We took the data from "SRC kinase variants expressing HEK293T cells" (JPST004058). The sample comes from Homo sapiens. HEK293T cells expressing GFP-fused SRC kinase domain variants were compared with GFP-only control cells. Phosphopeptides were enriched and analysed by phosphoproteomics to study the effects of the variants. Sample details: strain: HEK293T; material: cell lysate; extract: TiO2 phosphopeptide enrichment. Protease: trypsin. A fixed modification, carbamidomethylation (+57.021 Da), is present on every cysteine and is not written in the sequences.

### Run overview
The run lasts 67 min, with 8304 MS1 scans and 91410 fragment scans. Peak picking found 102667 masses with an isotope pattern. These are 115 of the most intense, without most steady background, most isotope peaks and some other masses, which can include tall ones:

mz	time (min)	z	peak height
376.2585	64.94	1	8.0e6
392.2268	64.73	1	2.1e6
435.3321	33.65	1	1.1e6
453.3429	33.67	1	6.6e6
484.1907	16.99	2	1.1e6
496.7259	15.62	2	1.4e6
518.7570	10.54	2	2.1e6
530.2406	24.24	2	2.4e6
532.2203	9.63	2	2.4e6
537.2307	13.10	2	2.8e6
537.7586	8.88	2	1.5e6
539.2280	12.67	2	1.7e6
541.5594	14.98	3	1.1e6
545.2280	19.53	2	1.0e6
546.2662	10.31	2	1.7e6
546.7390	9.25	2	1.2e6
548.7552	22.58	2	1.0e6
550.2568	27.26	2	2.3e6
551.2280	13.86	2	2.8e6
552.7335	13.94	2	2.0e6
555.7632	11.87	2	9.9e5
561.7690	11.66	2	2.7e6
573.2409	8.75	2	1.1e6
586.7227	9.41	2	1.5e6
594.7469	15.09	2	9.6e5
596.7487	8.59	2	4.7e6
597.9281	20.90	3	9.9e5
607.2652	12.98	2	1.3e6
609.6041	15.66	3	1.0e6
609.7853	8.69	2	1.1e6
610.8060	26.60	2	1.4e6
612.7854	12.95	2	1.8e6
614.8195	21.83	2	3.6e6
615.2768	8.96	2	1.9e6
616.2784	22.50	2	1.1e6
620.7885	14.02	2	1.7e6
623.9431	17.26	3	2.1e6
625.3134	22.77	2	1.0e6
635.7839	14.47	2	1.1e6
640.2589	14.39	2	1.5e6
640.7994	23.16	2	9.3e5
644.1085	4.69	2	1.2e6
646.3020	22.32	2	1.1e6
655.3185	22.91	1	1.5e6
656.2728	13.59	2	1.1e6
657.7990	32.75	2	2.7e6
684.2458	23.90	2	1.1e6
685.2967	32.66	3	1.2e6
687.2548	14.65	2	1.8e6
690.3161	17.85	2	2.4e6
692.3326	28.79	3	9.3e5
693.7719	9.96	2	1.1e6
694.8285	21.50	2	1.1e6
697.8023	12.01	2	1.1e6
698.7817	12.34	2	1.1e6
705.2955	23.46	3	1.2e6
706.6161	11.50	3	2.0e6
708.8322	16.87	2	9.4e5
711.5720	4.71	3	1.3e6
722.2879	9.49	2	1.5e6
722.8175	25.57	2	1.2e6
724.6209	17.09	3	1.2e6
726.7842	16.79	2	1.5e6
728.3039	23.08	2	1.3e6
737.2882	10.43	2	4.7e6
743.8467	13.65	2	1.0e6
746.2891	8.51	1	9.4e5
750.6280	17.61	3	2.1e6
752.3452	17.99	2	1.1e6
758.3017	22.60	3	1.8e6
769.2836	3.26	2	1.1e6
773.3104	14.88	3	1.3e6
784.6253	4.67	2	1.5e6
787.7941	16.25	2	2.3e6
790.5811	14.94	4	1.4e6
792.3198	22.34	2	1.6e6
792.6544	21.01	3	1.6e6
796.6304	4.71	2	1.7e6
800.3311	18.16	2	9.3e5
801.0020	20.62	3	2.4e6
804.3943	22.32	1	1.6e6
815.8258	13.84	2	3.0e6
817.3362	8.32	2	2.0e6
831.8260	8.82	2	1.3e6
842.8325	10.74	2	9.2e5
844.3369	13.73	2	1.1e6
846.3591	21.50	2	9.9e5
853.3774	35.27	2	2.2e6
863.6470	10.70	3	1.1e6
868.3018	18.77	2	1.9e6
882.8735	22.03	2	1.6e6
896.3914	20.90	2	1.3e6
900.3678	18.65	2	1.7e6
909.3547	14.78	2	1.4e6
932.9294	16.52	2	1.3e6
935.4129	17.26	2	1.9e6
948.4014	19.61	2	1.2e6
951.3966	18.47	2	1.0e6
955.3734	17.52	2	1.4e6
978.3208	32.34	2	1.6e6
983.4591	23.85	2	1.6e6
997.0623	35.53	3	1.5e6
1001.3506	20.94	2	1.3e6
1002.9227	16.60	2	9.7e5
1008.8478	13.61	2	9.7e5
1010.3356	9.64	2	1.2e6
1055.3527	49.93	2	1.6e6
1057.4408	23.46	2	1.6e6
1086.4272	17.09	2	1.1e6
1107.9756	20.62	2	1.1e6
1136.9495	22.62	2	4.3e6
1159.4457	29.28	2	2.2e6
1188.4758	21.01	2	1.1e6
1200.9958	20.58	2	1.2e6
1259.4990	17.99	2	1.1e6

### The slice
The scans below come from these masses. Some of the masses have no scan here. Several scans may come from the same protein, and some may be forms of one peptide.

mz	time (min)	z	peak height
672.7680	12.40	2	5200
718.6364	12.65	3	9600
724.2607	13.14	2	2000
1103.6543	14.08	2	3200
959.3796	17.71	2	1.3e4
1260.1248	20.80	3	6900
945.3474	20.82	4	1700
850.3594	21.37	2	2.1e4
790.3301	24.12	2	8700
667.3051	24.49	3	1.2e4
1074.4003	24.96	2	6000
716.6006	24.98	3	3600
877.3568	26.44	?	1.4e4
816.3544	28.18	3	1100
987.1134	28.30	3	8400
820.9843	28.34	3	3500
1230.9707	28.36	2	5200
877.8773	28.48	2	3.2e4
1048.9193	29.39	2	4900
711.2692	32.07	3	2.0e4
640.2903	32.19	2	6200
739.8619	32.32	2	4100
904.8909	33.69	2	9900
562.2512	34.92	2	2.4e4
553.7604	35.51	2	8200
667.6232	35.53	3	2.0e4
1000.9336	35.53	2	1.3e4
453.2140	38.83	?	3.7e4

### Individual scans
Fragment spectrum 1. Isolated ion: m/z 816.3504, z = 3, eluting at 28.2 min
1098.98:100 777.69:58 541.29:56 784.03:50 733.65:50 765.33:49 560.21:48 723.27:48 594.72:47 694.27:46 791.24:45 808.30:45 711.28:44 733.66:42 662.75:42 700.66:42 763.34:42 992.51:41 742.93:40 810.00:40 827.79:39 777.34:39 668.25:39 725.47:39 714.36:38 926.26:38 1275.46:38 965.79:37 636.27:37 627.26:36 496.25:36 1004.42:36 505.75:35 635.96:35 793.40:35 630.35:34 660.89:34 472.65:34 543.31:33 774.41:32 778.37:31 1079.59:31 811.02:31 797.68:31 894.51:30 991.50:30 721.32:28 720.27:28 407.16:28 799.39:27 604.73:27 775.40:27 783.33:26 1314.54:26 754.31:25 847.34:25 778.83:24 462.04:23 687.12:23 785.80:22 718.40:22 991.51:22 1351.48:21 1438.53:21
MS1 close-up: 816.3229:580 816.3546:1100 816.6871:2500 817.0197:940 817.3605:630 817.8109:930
Possible sequences: {"YSPTS[Phospho]PKYS[Phospho]PTSPTYSPTTPK": "35%", "YSPTS[Phospho]PKYSPTS[Phospho]PTYSPTTPK": "10%", "YSPTSPKYS[Phospho]PTS[Phospho]PTYSPTTPK": "10%", "YSPTS[Phospho]PKY[Phospho]SPTSPTYSPTTPK": "5%"}
The site of the modification is ambiguous.
From: DNA-directed RNA polymerase II subunit RPB1 (POLR2A, P24928), if the peptide is right
Ions assigned for the first candidate: 1098.98 -> y19++, 636.27 -> b11-H3PO4++, 1004.42 -> b8, 793.40 -> y7, 630.35 -> y6, 543.31 -> y5, 720.27 -> b12-NH3++, 775.40 -> y7-H2O, 778.83 -> b14-H3PO4++, 991.51 -> y9, 1351.48 -> b11-H2O, 1438.53 -> b12-H2O

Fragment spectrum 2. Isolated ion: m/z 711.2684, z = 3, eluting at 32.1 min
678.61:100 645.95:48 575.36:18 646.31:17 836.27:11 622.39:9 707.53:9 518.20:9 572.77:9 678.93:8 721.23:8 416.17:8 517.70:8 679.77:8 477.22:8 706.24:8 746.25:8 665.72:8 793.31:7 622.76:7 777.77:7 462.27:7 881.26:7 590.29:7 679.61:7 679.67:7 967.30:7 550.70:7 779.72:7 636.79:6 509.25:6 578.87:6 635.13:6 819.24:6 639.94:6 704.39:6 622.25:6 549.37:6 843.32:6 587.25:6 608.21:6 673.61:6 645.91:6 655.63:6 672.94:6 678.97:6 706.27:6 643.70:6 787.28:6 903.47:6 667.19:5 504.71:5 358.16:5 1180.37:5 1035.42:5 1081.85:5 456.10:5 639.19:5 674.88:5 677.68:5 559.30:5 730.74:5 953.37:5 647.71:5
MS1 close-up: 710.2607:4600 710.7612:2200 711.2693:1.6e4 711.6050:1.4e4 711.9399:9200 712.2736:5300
Possible sequences: {"NDREYDS[Phospho]GDT[Phospho]DEIIAMK": "70%", "NDREY[Phospho]DSGDT[Phospho]DEIIAMK": "10%", "NDREY[Phospho]DS[Phospho]GDTDEIIAMK": "10%"}
The site of the modification is ambiguous.
From: Nucleolar protein 8 (NOL8, Q76FK4)
Ions assigned for the first candidate: 678.61 -> precursor-H3PO4+++, 575.36 -> y5, 518.20 -> b9-H3PO4++ iso1, 517.70 -> b9-H3PO4++, 665.72 -> b11-H3PO4++, 793.31 -> b6, 462.27 -> y4, 509.25 -> y9-H3PO4++, 704.39 -> y6, 843.32 -> b14-H3PO4++, 358.16 -> int. DEI

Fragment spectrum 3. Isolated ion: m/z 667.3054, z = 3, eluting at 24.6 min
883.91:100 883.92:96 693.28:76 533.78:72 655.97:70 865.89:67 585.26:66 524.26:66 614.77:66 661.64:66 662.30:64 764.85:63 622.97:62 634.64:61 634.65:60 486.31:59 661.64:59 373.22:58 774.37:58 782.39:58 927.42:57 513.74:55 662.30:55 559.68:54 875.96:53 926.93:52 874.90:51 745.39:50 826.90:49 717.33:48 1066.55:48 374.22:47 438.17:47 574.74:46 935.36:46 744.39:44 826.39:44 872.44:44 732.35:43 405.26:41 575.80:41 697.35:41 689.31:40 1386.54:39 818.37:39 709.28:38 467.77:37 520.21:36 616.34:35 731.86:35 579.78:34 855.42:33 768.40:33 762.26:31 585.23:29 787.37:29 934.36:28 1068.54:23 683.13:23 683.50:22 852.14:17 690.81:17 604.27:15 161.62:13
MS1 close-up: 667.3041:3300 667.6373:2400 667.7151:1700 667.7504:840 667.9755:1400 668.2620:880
Possible sequences: {"FSDSTS[Phospho]KTPPQEELPTR": "40%", "FSDS[Phospho]TSKTPPQEELPTR": "25%", "FS[Phospho]DSTSKTPPQEELPTR": "20%", "FSDSTSKT[Phospho]PPQEELPTR": "10%"}
The site of the modification is ambiguous.
From: DNA endonuclease RBBP8 (RBBP8, Q99708)
Ions assigned for the first candidate: 693.28 -> b12++, 533.78 -> y9++, 634.64 -> precursor-H3PO4+++, 486.31 -> y4, 661.64 -> precursor-NH3+++, 373.22 -> y3, 926.93 -> y16++, 874.90 -> y15-NH3++, 1066.55 -> y9, 744.39 -> y6, 872.44 -> y7, 575.80 -> y10-NH3++, 520.21 -> b5-H2O, 731.86 -> y12++, 579.78 -> b11-H3PO4++, 855.42 -> y7-NH3, 934.36 -> b8

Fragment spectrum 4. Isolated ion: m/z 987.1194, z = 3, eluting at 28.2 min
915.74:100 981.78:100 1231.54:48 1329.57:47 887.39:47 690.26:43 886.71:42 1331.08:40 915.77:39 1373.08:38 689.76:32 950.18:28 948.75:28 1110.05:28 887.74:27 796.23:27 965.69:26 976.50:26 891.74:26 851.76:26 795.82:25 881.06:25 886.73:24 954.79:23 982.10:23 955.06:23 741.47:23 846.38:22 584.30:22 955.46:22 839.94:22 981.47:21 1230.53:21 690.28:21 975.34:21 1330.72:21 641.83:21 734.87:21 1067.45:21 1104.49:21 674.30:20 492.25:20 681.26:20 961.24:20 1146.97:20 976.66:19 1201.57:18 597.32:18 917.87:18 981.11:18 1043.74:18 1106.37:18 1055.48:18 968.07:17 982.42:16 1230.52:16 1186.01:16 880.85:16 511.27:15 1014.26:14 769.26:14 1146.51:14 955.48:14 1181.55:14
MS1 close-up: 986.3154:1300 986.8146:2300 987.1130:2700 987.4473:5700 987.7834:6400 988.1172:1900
Possible sequences: {"TLSPTPASATAPTSQGIPTSDEES[Phospho]T[Phospho]PKK": "25%", "TLSPTPASATAPTSQGIPTS[Phospho]DEEST[Phospho]PKK": "20%", "TLSPTPASATAPTSQGIPTS[Phospho]DEES[Phospho]TPKK": "15%", "TLSPTPASATAPTSQGIPT[Phospho]SDEEST[Phospho]PKK": "10%"}
The site of the modification is ambiguous.
From: Inner centromere protein (INCENP, Q9NQS7), if the peptide is right
Ions assigned for the first candidate: 915.74 -> y26+++, 1329.57 -> y25++, 690.26 -> y11++ iso1, 1373.08 -> y26++, 689.76 -> y11++, 1230.53 -> y23++, 1067.45 -> y19++, 681.26 -> y11-NH3++, 597.32 -> b6, 981.11 -> precursor-H2O+++, 1146.51 -> y21++, 1181.55 -> y23-H3PO4++

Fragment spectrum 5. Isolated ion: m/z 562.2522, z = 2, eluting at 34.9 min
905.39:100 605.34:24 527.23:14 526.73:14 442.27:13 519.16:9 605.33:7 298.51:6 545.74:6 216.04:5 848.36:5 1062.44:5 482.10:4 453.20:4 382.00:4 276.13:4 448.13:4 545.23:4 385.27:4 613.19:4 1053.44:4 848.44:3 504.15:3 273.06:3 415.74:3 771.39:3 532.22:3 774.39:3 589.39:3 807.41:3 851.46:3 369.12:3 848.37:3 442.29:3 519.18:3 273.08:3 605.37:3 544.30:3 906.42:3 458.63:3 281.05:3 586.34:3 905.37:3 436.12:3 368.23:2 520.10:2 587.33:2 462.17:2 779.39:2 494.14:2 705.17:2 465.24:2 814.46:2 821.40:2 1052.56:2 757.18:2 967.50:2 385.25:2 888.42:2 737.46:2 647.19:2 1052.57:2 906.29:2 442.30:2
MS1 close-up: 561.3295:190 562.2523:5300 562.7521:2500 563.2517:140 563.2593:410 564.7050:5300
Possible sequences: {"AFGY[Phospho]YGPLR": "99%"}
From: Serine/arginine-rich splicing factor 3 (SRSF3, P84103)
Ions assigned: 905.39 -> y7, 605.34 -> y5, 527.23 -> y8++ iso1, 526.73 -> y8++, 442.27 -> y4, 519.16 -> b4, 453.20 -> y7++, 276.13 -> b3, 448.13 -> int. FGY[Phospho], 848.37 -> y6, 368.23 -> y3-NH3, 385.25 -> y3

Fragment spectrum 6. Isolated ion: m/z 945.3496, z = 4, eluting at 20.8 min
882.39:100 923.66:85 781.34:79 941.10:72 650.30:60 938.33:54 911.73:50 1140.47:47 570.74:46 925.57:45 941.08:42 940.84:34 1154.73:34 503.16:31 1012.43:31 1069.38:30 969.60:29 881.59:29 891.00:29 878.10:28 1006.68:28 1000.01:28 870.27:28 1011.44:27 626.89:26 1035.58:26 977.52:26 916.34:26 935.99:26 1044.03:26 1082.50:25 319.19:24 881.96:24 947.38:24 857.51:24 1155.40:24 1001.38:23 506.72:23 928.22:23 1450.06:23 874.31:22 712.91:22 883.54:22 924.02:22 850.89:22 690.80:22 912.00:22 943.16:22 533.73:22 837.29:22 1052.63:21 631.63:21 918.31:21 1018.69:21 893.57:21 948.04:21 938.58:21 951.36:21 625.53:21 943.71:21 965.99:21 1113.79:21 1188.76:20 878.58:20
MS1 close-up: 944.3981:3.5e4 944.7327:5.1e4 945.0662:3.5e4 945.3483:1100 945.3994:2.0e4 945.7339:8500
Possible sequences: {"DAACQRPHEDCENS[Phospho]AGEEEDEEEETMDSETAK": "90%"}
From: Transcription regulator protein BACH2 (BACH2, Q9BYV9)
Ions assigned: 882.39 -> y8, 781.34 -> y7, 941.10 -> precursor-H2O++++ iso1, 650.30 -> y6, 1140.47 -> y10, 570.74 -> y10++, 941.08 -> precursor-NH3++++, 940.84 -> precursor-H2O++++, 503.16 -> int. EEED, 1000.01 -> b25+++, 1011.44 -> y9, 626.89 -> b16+++, 319.19 -> y3, 1155.40 -> y20++, 712.91 -> b18+++, 837.29 -> b21+++

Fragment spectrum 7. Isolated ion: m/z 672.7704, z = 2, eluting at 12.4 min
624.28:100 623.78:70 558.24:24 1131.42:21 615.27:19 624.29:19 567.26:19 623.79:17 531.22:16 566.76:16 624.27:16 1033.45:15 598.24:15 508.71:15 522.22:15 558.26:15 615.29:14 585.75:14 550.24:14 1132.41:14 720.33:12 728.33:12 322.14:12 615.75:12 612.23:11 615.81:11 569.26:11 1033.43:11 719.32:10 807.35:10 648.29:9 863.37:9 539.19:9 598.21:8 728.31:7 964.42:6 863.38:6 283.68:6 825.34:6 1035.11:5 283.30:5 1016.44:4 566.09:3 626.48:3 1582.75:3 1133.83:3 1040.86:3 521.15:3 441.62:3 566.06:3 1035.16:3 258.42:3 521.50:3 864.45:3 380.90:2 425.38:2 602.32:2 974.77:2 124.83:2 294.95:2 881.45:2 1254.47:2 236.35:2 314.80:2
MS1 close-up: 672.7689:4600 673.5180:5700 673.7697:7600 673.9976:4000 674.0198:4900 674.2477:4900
Possible sequences: {"NVS[Phospho]TGSAENEEK": "99%"}
From: C-Jun-amino-terminal kinase-interacting protein 4 (SPAG9, O60271)
Ions assigned: 624.28 -> precursor-H3PO4++ iso1, 623.78 -> precursor-H3PO4++, 1131.42 -> y10, 566.76 -> y11-H3PO4++, 1033.45 -> y10-H3PO4, 728.33 -> b8-H3PO4, 615.75 -> y11++, 719.32 -> y6, 648.29 -> y5, 863.37 -> y8, 539.19 -> b5, 964.42 -> y9

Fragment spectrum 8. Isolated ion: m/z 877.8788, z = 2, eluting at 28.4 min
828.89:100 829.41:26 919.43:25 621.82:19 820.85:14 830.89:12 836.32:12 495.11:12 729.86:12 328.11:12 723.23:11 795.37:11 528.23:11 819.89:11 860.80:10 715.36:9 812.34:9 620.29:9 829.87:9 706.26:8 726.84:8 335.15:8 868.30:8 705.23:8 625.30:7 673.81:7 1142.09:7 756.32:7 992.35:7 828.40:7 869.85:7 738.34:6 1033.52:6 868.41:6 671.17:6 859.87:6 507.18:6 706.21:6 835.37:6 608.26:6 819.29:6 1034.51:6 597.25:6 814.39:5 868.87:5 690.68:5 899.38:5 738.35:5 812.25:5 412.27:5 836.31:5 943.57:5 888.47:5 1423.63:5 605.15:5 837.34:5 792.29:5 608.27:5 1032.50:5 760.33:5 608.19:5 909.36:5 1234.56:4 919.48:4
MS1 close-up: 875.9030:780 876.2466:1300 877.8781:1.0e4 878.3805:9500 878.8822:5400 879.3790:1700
Possible sequences: {"NDS[Phospho]PTQIPVSSDVCR": "80%", "NDSPT[Phospho]QIPVSSDVCR": "5%"}
The site of the modification is ambiguous.
From: TBC1 domain family member 15 (TBC1D15, Q8TC07)
Ions assigned for the first candidate: 828.89 -> precursor-H3PO4++, 919.43 -> y8, 820.85 -> y14++, 836.32 -> b7, 723.23 -> b6, 812.34 -> y14-NH3++, 335.15 -> y2, 705.23 -> b6-H2O, 738.34 -> b7-H3PO4, 706.21 -> b6-NH3, 819.29 -> b7-NH3, 868.87 -> precursor-H2O++, 1032.50 -> y9

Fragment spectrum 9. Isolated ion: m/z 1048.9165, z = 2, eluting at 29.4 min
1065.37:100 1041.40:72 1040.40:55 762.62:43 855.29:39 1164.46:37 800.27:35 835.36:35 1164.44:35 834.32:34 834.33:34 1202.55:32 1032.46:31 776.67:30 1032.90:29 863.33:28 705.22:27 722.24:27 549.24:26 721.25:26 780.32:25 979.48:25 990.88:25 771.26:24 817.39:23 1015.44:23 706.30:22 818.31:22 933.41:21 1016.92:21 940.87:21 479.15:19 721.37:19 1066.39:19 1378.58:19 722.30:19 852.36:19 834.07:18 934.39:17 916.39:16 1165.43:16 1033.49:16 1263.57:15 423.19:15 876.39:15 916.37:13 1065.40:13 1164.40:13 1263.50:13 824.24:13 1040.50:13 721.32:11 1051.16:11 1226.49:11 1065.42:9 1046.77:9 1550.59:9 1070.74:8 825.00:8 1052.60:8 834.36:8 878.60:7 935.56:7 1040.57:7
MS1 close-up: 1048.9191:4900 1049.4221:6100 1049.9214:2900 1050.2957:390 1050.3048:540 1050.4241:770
Possible sequences: {"TDM[Oxidation]DNQIVVSDY[Phospho]AQMDR": "90%"}
From: T-complex protein 1 subunit delta (CCT4, P50991)
Ions assigned: 1065.37 -> y8, 1040.40 -> precursor-NH3++, 1164.44 -> y9, 834.33 -> b7, 1032.46 -> b9, 549.24 -> y4, 721.25 -> b6, 1015.44 -> b9-NH3, 933.41 -> b8, 1016.92 -> precursor-CH4SO++, 940.87 -> y15++, 479.15 -> b4, 916.37 -> b8-NH3, 1263.50 -> y10

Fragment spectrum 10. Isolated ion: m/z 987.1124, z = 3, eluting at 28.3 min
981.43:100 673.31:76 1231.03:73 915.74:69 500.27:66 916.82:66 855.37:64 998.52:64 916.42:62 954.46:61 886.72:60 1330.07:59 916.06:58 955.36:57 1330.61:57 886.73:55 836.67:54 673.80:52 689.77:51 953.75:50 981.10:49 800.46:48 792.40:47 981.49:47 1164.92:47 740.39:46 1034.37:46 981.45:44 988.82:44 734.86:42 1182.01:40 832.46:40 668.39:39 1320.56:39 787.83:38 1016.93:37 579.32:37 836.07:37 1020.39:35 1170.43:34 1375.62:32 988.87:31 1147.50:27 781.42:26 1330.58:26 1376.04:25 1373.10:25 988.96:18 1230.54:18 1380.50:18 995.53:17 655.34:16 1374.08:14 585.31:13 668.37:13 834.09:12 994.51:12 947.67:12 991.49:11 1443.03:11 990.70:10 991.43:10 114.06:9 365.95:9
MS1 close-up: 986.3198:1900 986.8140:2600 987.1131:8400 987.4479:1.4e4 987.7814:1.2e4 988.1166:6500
Possible sequences: {"TLSPTPASATAPTSQGIPTSDEES[Phospho]T[Phospho]PKK": "35%", "TLSPTPASATAPTSQGIPTS[Phospho]DEEST[Phospho]PKK": "20%", "TLSPTPASATAPTSQGIPTS[Phospho]DEES[Phospho]TPKK": "15%", "TLSPTPASATAPTSQGIPT[Phospho]SDEEST[Phospho]PKK": "10%"}
The site of the modification is ambiguous.
From: Inner centromere protein (INCENP, Q9NQS7), if the peptide is right
Ions assigned for the first candidate: 981.43 -> precursor-NH3+++, 915.74 -> y26+++, 500.27 -> b5, 998.52 -> b11, 954.46 -> precursor-H3PO4+++, 886.73 -> y25+++, 689.77 -> y11++, 981.10 -> precursor-H2O+++, 1182.01 -> y22++, 1320.56 -> y25-H2O++, 1016.93 -> y18++, 579.32 -> b6-H2O, 1373.10 -> y26++, 1230.54 -> y23++, 668.37 -> b7

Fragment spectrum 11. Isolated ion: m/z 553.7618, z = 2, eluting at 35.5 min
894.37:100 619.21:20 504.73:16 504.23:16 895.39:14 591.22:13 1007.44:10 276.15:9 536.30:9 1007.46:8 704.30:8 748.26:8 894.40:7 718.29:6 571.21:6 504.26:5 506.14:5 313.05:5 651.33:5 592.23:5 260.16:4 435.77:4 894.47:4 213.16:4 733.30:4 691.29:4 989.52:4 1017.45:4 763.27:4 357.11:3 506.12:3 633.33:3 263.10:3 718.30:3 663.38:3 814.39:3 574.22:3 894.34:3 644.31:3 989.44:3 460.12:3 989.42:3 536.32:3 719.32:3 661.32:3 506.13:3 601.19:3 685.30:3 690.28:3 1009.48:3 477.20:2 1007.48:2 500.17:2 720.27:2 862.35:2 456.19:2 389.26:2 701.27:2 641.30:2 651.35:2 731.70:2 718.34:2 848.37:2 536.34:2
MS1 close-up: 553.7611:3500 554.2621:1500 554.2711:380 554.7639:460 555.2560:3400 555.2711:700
Possible sequences: {"VIY[Phospho]DFIEK": "99%"}
From: Actin nucleation-promoting factor WASL (WASL, O00401)
Ions assigned: 894.37 -> y6, 619.21 -> int. IY[Phospho]DF, 504.73 -> y7++ iso1, 504.23 -> y7++, 1007.44 -> y7, 276.15 -> y2, 536.30 -> y4, 718.29 -> b5, 571.21 -> b4, 651.33 -> y5, 213.16 -> b2, 633.33 -> y5-H2O, 263.10 -> int. DF, 989.44 -> y7-H2O, 506.13 -> int. Y[Phospho]DF, 690.28 -> a5, 456.19 -> b3

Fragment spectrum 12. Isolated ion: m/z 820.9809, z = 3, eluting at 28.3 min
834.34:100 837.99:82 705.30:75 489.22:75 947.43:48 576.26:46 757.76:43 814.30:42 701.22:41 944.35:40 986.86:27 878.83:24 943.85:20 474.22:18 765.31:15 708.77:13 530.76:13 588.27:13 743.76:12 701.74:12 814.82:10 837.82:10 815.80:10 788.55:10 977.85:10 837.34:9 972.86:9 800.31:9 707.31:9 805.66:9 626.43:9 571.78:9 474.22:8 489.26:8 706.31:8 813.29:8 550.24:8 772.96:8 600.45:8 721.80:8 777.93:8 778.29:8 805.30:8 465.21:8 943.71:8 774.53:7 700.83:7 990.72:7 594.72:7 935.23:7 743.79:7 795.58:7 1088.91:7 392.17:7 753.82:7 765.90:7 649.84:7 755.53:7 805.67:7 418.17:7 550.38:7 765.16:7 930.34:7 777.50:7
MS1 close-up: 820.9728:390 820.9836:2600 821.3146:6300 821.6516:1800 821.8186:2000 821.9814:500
Possible sequences: {"EREDES[Phospho]EDESDILEESPCGR": "85%"}
From: Nuclear receptor-binding protein 2 (NRBP2, Q9NSY0)
Ions assigned: 834.34 -> y7, 705.30 -> y6, 489.22 -> y4, 947.43 -> y8, 576.26 -> y5, 757.76 -> b12++, 814.30 -> b13++, 701.22 -> b11++, 986.86 -> b16++, 878.83 -> b14++, 474.22 -> y8++, 765.31 -> b13-H3PO4++, 708.77 -> b12-H3PO4++, 530.76 -> y9++, 588.27 -> y10++, 977.85 -> b16-H2O++, 805.30 -> b13-H2O++, 465.21 -> y8-H2O++, 594.72 -> b10-H3PO4++, 392.17 -> y3, 753.82 -> y13++

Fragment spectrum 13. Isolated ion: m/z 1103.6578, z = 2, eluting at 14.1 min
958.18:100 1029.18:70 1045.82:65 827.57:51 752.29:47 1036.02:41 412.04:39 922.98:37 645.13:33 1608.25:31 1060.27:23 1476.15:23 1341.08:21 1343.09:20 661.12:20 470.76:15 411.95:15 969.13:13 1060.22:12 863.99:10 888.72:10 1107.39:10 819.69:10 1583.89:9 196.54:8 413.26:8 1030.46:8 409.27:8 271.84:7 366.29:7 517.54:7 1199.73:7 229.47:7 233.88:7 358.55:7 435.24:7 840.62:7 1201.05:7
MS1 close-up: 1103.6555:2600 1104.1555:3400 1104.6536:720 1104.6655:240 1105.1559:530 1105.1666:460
Possible sequences: {"TTISVAHLLAARQDLSKILR": "60%"}
From: Protein FAM98A (FAM98A, Q8NCA5), if the peptide is right
Ions assigned: 1199.73 -> y10

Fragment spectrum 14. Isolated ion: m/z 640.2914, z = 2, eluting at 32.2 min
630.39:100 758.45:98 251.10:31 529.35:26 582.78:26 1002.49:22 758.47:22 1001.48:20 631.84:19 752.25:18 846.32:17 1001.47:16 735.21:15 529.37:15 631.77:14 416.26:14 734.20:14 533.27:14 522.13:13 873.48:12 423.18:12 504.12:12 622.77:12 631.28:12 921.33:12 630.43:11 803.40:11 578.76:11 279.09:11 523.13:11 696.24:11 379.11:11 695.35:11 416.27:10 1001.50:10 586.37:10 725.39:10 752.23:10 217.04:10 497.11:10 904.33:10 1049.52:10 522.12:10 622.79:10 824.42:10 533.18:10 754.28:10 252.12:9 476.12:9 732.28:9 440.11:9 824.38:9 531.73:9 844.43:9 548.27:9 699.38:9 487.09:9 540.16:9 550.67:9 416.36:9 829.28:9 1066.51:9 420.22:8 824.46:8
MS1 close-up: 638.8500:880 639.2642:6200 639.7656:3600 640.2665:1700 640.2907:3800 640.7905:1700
Possible sequences: {"DYY[Phospho]QTLGLAR": "99%"}
From: DnaJ homolog subfamily B member 1 (DNAJB1, P25685)
Ions assigned: 630.39 -> y6, 758.45 -> y7, 251.10 -> a2, 529.35 -> y5, 582.78 -> y9++, 1002.49 -> y8 iso1, 1001.48 -> y8, 846.32 -> b6-H2O, 631.77 -> precursor-NH3++, 416.26 -> y4, 734.20 -> b5-NH3, 522.13 -> b3, 504.12 -> b3-H2O, 631.28 -> precursor-H2O++, 921.33 -> b7, 279.09 -> b2

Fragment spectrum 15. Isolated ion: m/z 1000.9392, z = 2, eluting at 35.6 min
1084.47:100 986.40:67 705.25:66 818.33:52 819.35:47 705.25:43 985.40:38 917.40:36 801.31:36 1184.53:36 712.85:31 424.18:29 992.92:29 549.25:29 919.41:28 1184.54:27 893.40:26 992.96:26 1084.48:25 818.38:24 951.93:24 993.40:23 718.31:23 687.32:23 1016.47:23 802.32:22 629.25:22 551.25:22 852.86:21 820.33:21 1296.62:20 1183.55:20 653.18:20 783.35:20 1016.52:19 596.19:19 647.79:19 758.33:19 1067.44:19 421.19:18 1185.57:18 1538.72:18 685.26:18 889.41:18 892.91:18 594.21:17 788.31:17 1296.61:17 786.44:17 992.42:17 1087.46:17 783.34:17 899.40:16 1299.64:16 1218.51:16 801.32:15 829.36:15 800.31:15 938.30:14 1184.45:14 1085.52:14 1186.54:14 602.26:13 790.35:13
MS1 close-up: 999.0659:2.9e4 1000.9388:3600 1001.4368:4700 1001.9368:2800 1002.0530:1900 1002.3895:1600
Possible sequences: {"TDMDNQIVVSDYAQMDR": "99%"}
From: T-complex protein 1 subunit delta (CCT4, P50991)
Ions assigned: 1084.47 -> y9, 818.33 -> b7, 705.25 -> b6, 985.40 -> y8, 917.40 -> b8, 801.31 -> b7-NH3, 712.85 -> y12++, 992.92 -> precursor-NH3++ iso1, 549.25 -> y4, 1184.54 -> y10 iso1, 818.38 -> y14-H2O++, 1016.47 -> b9, 1296.62 -> y11, 1183.55 -> y10, 783.35 -> y6, 1067.44 -> y9-NH3, 421.19 -> y3, 1538.72 -> y13, 889.41 -> a8, 892.91 -> y15++, 992.42 -> precursor-NH3++, 899.40 -> b8-H2O, 1218.51 -> b11, 801.32 -> b7-H2O iso1, 800.31 -> b7-H2O

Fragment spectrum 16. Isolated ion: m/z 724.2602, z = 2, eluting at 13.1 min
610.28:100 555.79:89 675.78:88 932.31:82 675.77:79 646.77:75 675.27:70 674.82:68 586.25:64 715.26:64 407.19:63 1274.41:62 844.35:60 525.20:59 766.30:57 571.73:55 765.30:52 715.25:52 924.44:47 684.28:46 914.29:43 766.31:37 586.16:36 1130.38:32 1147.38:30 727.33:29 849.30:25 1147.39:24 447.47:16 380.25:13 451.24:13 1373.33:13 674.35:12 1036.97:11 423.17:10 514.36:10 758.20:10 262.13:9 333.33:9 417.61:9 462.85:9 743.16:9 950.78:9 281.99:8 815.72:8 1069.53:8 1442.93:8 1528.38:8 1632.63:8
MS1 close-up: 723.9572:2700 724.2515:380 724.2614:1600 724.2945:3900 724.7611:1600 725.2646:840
Possible sequences: {"YHSQS[Phospho]PSMCDR": "80%", "YHS[Phospho]QSPSMCDR": "10%"}
The site of the modification is ambiguous.
From: Forkhead box protein F1 (FOXF1, Q12946)
Ions assigned for the first candidate: 932.31 -> y7, 675.77 -> precursor-H3PO4++ iso1, 675.27 -> precursor-H3PO4++, 525.20 -> y9-H3PO4++, 765.30 -> y6, 715.25 -> precursor-H2O++, 914.29 -> y7-H2O, 1130.38 -> y9-NH3, 849.30 -> b7-H2O, 1147.39 -> y9

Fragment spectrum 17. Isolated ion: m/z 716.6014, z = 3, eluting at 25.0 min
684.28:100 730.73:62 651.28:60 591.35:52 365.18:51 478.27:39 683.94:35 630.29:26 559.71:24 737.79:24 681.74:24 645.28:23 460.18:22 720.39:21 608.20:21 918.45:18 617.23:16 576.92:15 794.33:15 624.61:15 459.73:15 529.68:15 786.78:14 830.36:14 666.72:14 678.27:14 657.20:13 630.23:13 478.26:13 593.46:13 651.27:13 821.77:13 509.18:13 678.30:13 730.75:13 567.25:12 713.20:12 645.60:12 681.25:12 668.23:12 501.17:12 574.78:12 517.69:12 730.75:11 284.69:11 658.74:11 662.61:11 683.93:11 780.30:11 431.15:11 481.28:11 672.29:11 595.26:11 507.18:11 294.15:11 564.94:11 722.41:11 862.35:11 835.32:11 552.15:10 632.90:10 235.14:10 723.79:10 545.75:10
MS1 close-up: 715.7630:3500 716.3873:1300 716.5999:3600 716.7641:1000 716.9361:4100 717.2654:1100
Possible sequences: {"NDREYDS[Phospho]GDT[Phospho]DEIIAM[Oxidation]K": "90%", "NDREY[Phospho]DSGDT[Phospho]DEIIAM[Oxidation]K": "5%"}
The site of the modification is ambiguous.
From: Nucleolar protein 8 (NOL8, Q76FK4)
Ions assigned for the first candidate: 591.35 -> y5, 365.18 -> y3, 478.27 -> y4, 683.94 -> precursor-H3PO4+++, 460.18 -> b8-H3PO4++, 720.39 -> y6, 608.20 -> b10-H3PO4++, 918.45 -> y8-H3PO4, 459.73 -> y8-H3PO4++, 786.78 -> b13-H3PO4++, 657.20 -> b10++, 517.69 -> b9-H3PO4++, 294.15 -> y2, 545.75 -> y10-H3PO4++

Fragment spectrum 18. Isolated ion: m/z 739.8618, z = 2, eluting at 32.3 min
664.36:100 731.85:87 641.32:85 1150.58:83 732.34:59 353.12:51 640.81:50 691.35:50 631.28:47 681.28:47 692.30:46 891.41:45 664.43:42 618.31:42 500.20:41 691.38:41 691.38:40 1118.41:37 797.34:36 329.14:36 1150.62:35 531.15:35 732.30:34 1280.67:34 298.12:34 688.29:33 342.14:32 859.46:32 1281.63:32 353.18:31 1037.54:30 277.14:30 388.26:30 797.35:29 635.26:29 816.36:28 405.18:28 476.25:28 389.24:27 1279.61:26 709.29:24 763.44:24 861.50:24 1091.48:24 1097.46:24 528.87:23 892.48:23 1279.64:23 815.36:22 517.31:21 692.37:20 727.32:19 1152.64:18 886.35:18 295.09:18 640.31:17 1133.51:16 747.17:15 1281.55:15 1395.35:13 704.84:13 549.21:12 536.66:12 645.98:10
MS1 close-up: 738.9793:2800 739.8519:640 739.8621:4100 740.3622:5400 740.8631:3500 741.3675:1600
Possible sequences: {"AQEGGGSEVFQELK": "99%"}
From: Protein FAM98A (FAM98A, Q8NCA5)
Ions assigned: 664.36 -> y5, 1150.58 -> y11, 500.20 -> b6, 329.14 -> b3, 797.35 -> b9-H2O, 405.18 -> int. FQE, 389.24 -> y3, 1279.61 -> y12, 763.44 -> y6, 892.48 -> y7, 815.36 -> b9, 517.31 -> y4, 640.31 -> y12++

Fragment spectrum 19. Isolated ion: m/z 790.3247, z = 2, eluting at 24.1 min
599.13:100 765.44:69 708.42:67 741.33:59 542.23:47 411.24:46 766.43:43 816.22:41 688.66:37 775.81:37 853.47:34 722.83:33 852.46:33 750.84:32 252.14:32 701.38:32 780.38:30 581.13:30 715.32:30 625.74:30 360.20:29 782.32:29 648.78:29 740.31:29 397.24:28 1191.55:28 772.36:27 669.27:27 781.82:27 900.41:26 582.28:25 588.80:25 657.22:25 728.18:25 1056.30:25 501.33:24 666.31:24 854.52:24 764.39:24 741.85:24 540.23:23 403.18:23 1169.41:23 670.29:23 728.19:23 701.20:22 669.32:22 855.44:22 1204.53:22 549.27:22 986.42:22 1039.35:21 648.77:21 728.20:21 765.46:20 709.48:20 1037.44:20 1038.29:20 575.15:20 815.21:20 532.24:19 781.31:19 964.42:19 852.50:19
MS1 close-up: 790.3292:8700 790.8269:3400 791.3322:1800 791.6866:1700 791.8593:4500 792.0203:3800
Possible sequences: {"[Gln->pyro-Glu]-QEY[Phospho]DESGPSIVHR": "99%"}
From: Actin, cytoplasmic 2 (ACTG1, P63261) (or a close relative)
Ions assigned: 599.13 -> b4, 765.44 -> y7, 708.42 -> y6, 741.33 -> precursor-H3PO4++, 411.24 -> y3, 853.47 -> y8 iso1, 852.46 -> y8, 581.13 -> b4-H2O, 782.32 -> precursor-NH3++ iso1, 781.82 -> precursor-NH3++, 728.18 -> b5, 1056.30 -> b9, 1169.41 -> b10, 670.29 -> y11++, 1038.29 -> b9-H2O, 815.21 -> b6, 781.31 -> precursor-H2O++

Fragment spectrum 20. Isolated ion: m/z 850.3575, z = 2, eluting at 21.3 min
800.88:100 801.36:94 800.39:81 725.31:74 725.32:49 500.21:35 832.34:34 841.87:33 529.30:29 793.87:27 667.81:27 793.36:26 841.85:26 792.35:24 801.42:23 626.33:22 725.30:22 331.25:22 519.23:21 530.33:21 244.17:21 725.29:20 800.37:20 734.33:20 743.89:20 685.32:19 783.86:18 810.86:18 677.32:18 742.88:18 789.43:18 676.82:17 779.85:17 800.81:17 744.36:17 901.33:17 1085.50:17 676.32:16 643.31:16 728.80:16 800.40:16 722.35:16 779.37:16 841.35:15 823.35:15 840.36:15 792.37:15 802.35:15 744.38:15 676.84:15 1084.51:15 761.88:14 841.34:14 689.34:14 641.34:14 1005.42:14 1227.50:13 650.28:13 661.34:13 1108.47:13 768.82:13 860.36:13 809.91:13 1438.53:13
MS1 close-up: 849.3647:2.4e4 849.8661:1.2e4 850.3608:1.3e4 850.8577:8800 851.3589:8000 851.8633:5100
Possible sequences: {"YSPTS[Phospho]PKYS[Phospho]PTSPK": "30%", "YSPTS[Phospho]PKY[Phospho]SPTSPK": "30%", "YSPTSPKY[Phospho]S[Phospho]PTSPK": "15%", "YSPT[Phospho]SPKY[Phospho]SPTSPK": "5%"}
The site of the modification is ambiguous.
From: DNA-directed RNA polymerase II subunit RPB1 (POLR2A, P24928)
Ions assigned for the first candidate: 801.36 -> precursor-H3PO4++, 725.31 -> y12++, 529.30 -> y5, 841.85 -> precursor-NH3++, 244.17 -> y2, 677.32 -> y12-H3PO4++ iso2, 676.82 -> y12-H3PO4++ iso1, 676.32 -> y12-H3PO4++, 841.35 -> b7, 823.35 -> b7-H2O, 1084.51 -> y9, 768.82 -> y13++, 1438.53 -> b12-H2O

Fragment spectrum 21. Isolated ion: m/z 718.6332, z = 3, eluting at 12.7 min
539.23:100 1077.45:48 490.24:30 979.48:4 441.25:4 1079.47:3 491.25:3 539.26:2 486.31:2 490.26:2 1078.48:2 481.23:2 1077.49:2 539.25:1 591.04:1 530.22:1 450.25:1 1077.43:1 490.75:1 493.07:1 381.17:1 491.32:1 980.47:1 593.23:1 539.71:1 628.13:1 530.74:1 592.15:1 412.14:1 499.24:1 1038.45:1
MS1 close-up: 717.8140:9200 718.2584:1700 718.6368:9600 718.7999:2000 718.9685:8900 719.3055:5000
Possible sequences: unknown

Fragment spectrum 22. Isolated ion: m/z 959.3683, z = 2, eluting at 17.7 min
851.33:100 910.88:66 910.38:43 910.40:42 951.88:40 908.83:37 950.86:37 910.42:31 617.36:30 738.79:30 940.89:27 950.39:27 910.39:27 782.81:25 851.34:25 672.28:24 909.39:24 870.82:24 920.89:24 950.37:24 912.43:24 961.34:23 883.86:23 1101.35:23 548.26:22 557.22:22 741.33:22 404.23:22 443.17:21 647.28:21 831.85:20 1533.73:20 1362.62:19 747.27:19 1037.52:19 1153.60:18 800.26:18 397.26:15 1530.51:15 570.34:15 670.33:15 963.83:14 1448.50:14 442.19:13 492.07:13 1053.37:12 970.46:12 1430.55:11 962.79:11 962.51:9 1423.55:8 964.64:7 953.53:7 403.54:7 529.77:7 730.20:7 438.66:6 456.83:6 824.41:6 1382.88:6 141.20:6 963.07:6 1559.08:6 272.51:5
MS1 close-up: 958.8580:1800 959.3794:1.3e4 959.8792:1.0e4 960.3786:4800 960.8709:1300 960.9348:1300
Possible sequences: {"TDPENTDY[Phospho]TMEHGATR": "85%"}
From: Splicing factor YJU2 (YJU2, Q9BW85)
Ions assigned: 851.33 -> y14++, 910.38 -> precursor-H3PO4++, 908.83 -> y15++, 950.86 -> precursor-NH3++, 950.37 -> precursor-H2O++, 557.22 -> b5, 404.23 -> y4, 443.17 -> b4, 670.33 -> y6, 442.19 -> int. PENT

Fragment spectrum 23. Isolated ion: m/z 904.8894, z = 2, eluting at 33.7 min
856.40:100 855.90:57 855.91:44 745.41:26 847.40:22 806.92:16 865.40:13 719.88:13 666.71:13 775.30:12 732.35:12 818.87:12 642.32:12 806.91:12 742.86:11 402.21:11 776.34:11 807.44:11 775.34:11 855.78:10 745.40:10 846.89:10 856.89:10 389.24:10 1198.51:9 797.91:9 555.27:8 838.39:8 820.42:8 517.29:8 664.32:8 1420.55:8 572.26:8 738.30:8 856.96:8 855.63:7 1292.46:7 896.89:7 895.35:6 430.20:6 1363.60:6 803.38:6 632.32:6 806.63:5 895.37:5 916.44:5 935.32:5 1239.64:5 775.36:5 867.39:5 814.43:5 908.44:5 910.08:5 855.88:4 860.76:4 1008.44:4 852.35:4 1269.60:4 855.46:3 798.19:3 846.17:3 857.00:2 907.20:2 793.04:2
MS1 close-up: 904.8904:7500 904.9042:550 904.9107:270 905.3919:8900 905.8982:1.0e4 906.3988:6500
Possible sequences: {"S[Phospho]ASQSS[Phospho]LDKLDQELK": "25%", "S[Phospho]ASQS[Phospho]SLDKLDQELK": "20%", "S[Phospho]AS[Phospho]QSSLDKLDQELK": "20%", "SASQS[Phospho]S[Phospho]LDKLDQELK": "10%"}
The site of the modification is ambiguous.
From: C-Jun-amino-terminal kinase-interacting protein 4 (SPAG9, O60271), if the peptide is right
Ions assigned for the first candidate: 856.40 -> precursor-H3PO4++ iso1, 855.90 -> precursor-H3PO4++, 745.41 -> y6, 775.30 -> b13++, 389.24 -> y3, 517.29 -> y4, 1420.55 -> b12, 1292.46 -> b11, 632.32 -> y5

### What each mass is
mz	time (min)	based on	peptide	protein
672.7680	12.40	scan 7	NVS[Phospho]TGSAENEEK	SPAG9
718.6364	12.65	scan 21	unlabelled	-
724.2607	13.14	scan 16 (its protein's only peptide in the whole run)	YHSQS[Phospho]PSMCDR (site uncertain)	FOXF1 (rests on one peptide)
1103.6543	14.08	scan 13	TTISVAHLLAARQDLSKILR (uncertain)	FAM98A, if the peptide is right
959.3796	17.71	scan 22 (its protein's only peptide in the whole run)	TDPENTDY[Phospho]TMEHGATR	YJU2 (rests on one peptide)
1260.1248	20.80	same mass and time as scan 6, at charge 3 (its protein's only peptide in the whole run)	DAACQRPHEDCENS[Phospho]AGEEEDEEEETMDSETAK	BACH2 (rests on one peptide)
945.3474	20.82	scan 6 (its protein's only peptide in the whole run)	DAACQRPHEDCENS[Phospho]AGEEEDEEEETMDSETAK	BACH2 (rests on one peptide)
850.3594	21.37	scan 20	YSPTS[Phospho]PKYS[Phospho]PTSPK (site uncertain)	POLR2A
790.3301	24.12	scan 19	[Gln->pyro-Glu]-QEY[Phospho]DESGPSIVHR	ACTG1 (or a close relative)
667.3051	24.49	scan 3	FSDSTS[Phospho]KTPPQEELPTR (site uncertain)	RBBP8
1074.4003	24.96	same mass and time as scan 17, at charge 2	NDREYDS[Phospho]GDT[Phospho]DEIIAM[Oxidation]K (site uncertain)	NOL8
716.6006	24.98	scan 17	NDREYDS[Phospho]GDT[Phospho]DEIIAM[Oxidation]K (site uncertain)	NOL8
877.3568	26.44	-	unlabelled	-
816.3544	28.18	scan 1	YSPTS[Phospho]PKYS[Phospho]PTSPTYSPTTPK (only a guess)	POLR2A, if the peptide is right
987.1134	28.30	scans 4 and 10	TLSPTPASATAPTSQGIPTSDEES[Phospho]T[Phospho]PKK (only a guess)	INCENP, if the peptide is right
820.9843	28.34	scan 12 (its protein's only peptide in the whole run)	EREDES[Phospho]EDESDILEESPCGR	NRBP2 (rests on one peptide)
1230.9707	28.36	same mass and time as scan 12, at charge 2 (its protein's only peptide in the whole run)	EREDES[Phospho]EDESDILEESPCGR	NRBP2 (rests on one peptide)
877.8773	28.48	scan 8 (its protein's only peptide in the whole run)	NDS[Phospho]PTQIPVSSDVCR (site uncertain)	TBC1D15 (rests on one peptide)
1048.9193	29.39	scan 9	TDM[Oxidation]DNQIVVSDY[Phospho]AQMDR	CCT4
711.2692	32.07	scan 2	NDREYDS[Phospho]GDT[Phospho]DEIIAMK (site uncertain)	NOL8
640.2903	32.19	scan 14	DYY[Phospho]QTLGLAR	DNAJB1
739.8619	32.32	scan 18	AQEGGGSEVFQELK	FAM98A
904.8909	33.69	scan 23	S[Phospho]ASQSS[Phospho]LDKLDQELK (only a guess)	SPAG9, if the peptide is right
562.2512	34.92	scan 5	AFGY[Phospho]YGPLR	SRSF3
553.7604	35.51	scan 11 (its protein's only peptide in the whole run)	VIY[Phospho]DFIEK	WASL (rests on one peptide)
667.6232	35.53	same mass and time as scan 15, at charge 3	TDMDNQIVVSDYAQMDR	CCT4
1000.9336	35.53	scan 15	TDMDNQIVVSDYAQMDR	CCT4
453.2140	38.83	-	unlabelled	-